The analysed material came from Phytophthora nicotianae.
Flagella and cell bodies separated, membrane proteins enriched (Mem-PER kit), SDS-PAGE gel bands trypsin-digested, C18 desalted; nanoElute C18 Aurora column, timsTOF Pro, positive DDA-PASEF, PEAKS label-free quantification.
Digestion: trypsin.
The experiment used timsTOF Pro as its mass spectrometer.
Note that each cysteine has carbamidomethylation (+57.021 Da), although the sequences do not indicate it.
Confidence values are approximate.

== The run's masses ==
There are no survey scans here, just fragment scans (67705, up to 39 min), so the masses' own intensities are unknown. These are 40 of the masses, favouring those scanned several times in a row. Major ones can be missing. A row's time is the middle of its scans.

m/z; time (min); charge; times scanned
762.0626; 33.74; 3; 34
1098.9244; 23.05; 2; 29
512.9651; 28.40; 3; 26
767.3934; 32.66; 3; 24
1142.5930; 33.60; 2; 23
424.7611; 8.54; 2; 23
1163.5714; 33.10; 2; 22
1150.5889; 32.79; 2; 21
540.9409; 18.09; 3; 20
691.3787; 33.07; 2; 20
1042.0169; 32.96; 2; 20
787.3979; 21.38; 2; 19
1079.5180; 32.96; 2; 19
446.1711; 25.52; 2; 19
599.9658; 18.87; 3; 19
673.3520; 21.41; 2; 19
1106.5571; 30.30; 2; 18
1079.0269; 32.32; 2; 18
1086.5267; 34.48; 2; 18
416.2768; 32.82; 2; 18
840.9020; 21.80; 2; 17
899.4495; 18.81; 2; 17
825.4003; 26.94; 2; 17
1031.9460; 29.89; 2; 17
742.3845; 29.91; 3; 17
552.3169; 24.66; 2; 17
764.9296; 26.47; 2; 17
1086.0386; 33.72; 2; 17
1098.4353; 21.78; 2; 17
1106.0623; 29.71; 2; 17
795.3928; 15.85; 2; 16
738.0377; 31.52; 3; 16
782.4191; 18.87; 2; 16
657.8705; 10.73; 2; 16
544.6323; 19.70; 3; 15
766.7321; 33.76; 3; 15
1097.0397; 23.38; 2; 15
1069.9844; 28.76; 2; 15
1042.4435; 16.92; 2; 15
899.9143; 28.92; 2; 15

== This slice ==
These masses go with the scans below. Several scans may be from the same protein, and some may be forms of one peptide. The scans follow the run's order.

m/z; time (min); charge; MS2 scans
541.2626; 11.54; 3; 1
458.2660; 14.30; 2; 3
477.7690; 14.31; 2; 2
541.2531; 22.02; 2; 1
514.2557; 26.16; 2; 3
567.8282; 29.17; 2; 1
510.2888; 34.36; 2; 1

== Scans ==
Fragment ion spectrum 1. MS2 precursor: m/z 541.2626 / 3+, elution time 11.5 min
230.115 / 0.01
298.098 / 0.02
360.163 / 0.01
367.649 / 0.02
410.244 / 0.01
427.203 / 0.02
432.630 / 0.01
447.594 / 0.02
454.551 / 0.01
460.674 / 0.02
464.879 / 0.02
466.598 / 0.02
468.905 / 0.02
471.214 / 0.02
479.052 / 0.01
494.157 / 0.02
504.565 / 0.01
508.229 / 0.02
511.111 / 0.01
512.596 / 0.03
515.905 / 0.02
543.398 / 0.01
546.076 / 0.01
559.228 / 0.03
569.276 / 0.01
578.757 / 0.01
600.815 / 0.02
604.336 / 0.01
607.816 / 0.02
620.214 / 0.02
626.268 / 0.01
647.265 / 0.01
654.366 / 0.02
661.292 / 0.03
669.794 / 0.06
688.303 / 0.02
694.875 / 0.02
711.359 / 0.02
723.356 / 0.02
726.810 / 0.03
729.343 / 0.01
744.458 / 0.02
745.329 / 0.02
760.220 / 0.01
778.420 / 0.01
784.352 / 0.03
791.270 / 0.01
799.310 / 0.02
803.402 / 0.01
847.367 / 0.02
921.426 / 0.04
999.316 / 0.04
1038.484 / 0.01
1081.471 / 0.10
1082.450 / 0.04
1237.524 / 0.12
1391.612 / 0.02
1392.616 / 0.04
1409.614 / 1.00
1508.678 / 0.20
Call: IVATGVCHTDEYTR
Confidence: 90%
Close rivals: n/a
From: S-(hydroxymethyl)glutathione dehydrogenase (AM587_10010865, A0A0W8C5I5)
Assigned peaks:
230.115	ATG internal
298.098	CH internal
669.794	y11++
784.352	y6
1237.524	y10
1391.612	y12-H2O
1409.614	y12
1508.678	y13

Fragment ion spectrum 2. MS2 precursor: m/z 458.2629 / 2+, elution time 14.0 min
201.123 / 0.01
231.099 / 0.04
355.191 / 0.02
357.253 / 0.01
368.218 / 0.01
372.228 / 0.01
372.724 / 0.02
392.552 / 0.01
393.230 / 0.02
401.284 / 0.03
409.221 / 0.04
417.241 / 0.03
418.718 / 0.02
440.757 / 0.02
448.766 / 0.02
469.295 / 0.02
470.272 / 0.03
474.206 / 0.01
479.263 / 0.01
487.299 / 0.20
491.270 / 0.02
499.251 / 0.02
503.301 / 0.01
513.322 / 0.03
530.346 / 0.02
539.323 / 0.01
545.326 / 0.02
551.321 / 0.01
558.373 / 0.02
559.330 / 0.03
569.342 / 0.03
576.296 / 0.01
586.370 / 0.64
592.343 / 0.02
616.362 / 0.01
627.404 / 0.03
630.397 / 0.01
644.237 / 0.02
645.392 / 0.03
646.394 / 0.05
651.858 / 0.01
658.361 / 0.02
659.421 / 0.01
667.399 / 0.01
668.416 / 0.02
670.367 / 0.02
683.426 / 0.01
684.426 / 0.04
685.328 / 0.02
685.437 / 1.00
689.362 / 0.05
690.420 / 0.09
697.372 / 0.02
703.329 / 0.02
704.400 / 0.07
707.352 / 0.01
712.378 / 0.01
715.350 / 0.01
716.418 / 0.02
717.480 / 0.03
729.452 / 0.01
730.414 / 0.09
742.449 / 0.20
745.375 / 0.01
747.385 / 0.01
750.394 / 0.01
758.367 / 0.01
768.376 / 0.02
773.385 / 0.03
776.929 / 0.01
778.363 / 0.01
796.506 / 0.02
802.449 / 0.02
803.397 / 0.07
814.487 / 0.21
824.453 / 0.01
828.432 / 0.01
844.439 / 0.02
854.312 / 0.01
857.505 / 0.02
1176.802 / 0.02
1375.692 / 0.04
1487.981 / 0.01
Call: TEVVQALR
Confidence: 85%
Close rivals: other [15%]
From: Myosin protein (AM587_10005487, W2JS35)
Assigned peaks:
231.099	b2
470.272	y4-NH3
487.299	y4
569.342	y5-NH3
586.370	y5
668.416	y6-NH3
685.437	y6
814.487	y7

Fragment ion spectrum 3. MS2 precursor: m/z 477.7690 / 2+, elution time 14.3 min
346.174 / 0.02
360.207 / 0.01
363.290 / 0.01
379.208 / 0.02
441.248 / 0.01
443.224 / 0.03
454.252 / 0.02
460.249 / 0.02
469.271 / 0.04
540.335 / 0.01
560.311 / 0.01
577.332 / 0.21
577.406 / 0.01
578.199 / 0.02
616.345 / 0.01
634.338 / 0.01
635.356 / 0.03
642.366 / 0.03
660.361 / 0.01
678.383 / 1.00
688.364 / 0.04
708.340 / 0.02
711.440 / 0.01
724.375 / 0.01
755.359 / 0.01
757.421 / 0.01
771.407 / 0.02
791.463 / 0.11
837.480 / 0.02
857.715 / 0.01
Call: YLTTISTR
Confidence: 90%
Close rivals: n/a
From: Myosin protein (AM587_10005487, W2JS35)
Assigned peaks:
346.174	y3-NH3
560.311	y5-NH3
577.332	y5
660.361	y6-H2O
678.383	y6
791.463	y7

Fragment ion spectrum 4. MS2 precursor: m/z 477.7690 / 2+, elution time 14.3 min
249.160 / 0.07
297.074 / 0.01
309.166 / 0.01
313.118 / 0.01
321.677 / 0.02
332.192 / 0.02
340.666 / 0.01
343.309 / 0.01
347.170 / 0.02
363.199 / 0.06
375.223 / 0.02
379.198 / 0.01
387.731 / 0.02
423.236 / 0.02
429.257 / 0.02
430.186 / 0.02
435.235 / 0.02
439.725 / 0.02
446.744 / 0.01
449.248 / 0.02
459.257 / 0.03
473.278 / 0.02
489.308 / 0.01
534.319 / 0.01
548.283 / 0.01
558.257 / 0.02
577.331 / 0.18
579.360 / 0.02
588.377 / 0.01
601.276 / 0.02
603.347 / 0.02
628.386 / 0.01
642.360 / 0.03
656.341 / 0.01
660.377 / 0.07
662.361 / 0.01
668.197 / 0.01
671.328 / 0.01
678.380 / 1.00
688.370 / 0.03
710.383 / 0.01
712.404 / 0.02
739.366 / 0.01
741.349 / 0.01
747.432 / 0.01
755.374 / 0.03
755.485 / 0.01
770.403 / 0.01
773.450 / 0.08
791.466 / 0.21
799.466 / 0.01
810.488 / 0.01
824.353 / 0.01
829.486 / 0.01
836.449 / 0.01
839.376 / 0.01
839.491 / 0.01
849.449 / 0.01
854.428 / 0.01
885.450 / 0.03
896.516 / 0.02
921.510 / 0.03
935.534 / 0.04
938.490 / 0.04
Same precursor as scan 3 and at about the same time. The peaks in common include scan 3's y5, y6 and y7.
Call: YLTTISTR
Confidence: 95%
Close rivals: n/a
From: Myosin protein (AM587_10005487, W2JS35)
Assigned peaks:
249.160	a2
363.199	y3
459.257	y4-NH3
577.331	y5
660.377	y6-H2O
678.380	y6
773.450	y7-H2O
791.466	y7

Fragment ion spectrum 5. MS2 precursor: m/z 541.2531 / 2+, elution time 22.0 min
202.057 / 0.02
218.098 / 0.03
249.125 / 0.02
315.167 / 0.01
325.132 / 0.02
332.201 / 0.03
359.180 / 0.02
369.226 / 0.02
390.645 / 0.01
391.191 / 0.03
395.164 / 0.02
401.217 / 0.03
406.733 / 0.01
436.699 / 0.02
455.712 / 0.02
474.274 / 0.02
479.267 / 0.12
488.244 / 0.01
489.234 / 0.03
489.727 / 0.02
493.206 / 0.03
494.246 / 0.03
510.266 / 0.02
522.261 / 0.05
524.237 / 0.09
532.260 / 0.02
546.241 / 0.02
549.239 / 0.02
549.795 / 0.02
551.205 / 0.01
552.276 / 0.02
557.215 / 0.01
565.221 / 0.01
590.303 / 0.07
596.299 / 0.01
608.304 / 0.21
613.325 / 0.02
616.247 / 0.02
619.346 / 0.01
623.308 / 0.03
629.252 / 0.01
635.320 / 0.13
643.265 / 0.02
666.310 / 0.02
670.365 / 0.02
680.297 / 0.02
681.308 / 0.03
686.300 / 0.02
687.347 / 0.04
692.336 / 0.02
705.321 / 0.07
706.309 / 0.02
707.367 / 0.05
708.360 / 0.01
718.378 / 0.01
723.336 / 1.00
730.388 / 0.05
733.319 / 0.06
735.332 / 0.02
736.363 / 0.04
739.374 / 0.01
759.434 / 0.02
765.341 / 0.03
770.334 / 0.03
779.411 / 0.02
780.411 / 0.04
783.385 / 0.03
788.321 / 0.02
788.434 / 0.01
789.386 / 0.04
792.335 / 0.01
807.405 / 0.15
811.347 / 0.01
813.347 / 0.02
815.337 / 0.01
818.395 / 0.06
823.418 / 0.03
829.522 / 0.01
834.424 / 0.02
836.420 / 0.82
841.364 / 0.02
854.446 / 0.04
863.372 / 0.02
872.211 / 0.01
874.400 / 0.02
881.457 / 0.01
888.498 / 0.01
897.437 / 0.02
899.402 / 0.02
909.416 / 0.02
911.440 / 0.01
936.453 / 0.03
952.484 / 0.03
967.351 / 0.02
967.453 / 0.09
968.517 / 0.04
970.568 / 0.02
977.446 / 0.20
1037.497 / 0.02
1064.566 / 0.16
Call: NMIDEFQGK
Confidence: 99%
Close rivals: n/a
From: Myosin protein (AM587_10005487, W2JS35)
Assigned peaks:
218.098	a2
315.167	y3-NH3
332.201	y3
359.180	b3
479.267	y4
532.260	p-H2O++
590.303	y5-H2O
608.304	y5
705.321	y6-H2O
706.309	y6-NH3
723.336	y6
818.395	y7-H2O
836.420	y7
967.453	y8

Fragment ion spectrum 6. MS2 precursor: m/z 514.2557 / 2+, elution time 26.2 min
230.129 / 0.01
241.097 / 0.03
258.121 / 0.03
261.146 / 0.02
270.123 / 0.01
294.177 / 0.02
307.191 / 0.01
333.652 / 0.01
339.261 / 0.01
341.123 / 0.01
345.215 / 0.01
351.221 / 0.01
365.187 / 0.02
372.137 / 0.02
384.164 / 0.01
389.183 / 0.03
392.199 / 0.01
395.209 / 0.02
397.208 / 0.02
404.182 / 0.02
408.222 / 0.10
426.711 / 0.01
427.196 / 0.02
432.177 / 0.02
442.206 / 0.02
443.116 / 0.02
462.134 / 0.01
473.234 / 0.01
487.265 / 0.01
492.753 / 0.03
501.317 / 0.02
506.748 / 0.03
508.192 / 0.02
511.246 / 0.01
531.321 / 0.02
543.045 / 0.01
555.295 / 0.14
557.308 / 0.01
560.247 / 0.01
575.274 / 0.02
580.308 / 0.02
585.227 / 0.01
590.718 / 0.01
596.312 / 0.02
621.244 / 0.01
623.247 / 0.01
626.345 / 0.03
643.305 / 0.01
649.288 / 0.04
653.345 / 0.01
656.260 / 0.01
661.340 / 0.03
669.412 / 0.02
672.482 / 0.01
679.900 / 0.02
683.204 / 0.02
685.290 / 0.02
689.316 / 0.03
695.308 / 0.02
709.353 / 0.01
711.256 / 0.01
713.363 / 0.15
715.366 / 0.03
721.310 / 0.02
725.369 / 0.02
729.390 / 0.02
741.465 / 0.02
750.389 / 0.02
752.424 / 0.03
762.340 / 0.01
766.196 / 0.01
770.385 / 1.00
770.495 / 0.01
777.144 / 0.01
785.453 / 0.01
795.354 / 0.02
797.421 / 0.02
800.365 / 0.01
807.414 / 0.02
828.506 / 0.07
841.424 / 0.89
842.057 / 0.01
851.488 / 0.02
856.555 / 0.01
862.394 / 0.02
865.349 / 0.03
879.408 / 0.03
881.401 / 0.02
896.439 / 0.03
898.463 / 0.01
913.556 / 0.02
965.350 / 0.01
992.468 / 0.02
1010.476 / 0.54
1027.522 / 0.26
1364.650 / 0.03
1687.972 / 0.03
Call: WAGSAFGGFK
Confidence: 99%
Close rivals: n/a
From: S-(hydroxymethyl)glutathione dehydrogenase (AM587_10010865, A0A0W8C5I5)
Assigned peaks:
230.129	a2
258.121	b2
294.177	y2
384.164	b4-H2O
408.222	y4
555.295	y5
713.363	y7
770.385	y8
841.424	y9
881.401	b9

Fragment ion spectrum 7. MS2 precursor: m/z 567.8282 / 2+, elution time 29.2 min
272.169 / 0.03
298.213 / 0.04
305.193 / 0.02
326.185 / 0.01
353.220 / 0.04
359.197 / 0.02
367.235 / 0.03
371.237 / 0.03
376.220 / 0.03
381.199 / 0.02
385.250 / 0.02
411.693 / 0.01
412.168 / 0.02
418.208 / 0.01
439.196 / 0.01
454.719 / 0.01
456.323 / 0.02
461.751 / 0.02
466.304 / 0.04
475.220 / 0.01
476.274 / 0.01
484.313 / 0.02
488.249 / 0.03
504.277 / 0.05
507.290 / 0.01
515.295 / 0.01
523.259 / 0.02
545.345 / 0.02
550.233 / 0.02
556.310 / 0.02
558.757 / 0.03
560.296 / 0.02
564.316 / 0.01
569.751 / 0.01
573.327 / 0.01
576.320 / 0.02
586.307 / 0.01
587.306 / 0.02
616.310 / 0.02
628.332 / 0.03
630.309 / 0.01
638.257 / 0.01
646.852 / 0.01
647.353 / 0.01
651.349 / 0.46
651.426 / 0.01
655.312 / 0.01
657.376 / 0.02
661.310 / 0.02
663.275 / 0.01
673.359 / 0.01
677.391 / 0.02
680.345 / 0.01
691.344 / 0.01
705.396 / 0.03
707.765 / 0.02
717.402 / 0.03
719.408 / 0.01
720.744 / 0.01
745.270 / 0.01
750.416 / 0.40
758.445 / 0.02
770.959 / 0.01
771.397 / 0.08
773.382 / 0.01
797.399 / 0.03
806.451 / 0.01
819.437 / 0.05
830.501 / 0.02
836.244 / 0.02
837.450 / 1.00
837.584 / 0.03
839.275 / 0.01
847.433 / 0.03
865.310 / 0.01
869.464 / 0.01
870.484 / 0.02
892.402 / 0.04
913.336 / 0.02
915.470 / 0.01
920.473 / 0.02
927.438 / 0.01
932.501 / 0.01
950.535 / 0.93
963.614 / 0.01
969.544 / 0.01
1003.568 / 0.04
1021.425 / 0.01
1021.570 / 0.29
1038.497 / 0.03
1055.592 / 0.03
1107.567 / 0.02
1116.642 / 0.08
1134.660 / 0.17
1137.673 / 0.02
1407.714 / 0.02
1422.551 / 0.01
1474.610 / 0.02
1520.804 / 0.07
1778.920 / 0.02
Call: IALSVFQAASK
Confidence: 99%
Close rivals: n/a
From: Myosin protein (AM587_10005487, W2JS35)
Assigned peaks:
298.213	b3
359.197	y4-NH3
367.235	b4-H2O
376.220	y4
385.250	b4
418.208	FQAA internal
466.304	b5-H2O
484.313	b5
504.277	y5
651.349	y6
750.416	y7
819.437	y8-H2O
837.450	y8
950.535	y9
1003.568	y10-H2O
1021.570	y10
1134.660	p

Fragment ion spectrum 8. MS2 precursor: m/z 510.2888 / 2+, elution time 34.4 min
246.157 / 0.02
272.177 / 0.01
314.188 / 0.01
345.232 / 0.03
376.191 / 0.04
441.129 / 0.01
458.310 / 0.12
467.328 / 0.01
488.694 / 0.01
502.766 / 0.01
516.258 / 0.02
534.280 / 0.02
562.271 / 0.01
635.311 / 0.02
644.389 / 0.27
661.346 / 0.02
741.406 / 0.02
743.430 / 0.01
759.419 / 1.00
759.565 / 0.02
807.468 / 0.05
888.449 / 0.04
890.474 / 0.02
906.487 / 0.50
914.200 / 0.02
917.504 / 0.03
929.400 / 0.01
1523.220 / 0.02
Call: IFDWIVAR
Confidence: 99%
Close rivals: n/a
From: Myosin protein (AM587_10005487, W2JS35)
Assigned peaks:
246.157	y2
314.188	y5-NH3++
376.191	b3
458.310	y4
562.271	b4
644.389	y5
741.406	y6-H2O
759.419	y6
906.487	y7

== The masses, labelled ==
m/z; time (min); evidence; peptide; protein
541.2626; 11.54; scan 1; IVATGVCHTDEYTR; S-(hydroxymethyl)glutathione dehydrogenase (A0A0W8C5I5)
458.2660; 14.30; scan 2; TEVVQALR; Myosin protein (W2JS35)
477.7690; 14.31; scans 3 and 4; YLTTISTR; Myosin protein (W2JS35)
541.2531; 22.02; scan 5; NMIDEFQGK; Myosin protein (W2JS35)
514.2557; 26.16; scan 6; WAGSAFGGFK; S-(hydroxymethyl)glutathione dehydrogenase (A0A0W8C5I5)
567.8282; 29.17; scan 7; IALSVFQAASK; Myosin protein (W2JS35)
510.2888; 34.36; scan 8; IFDWIVAR; Myosin protein (W2JS35)

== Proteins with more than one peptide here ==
- Scans 1 and 6: 2 peptides of S-(hydroxymethyl)glutathione dehydrogenase (AM587_10010865, A0A0W8C5I5). These scans cover residues 40-53 and 322-331 of its 427 residues.
- Scans 2, 3, 4, 5, 7 and 8: 5 peptides of Myosin protein (AM587_10005487, W2JS35). These scans cover residues 57-65, 114-121, 374-381, 745-755 and 1013-1020 of its 1079 residues.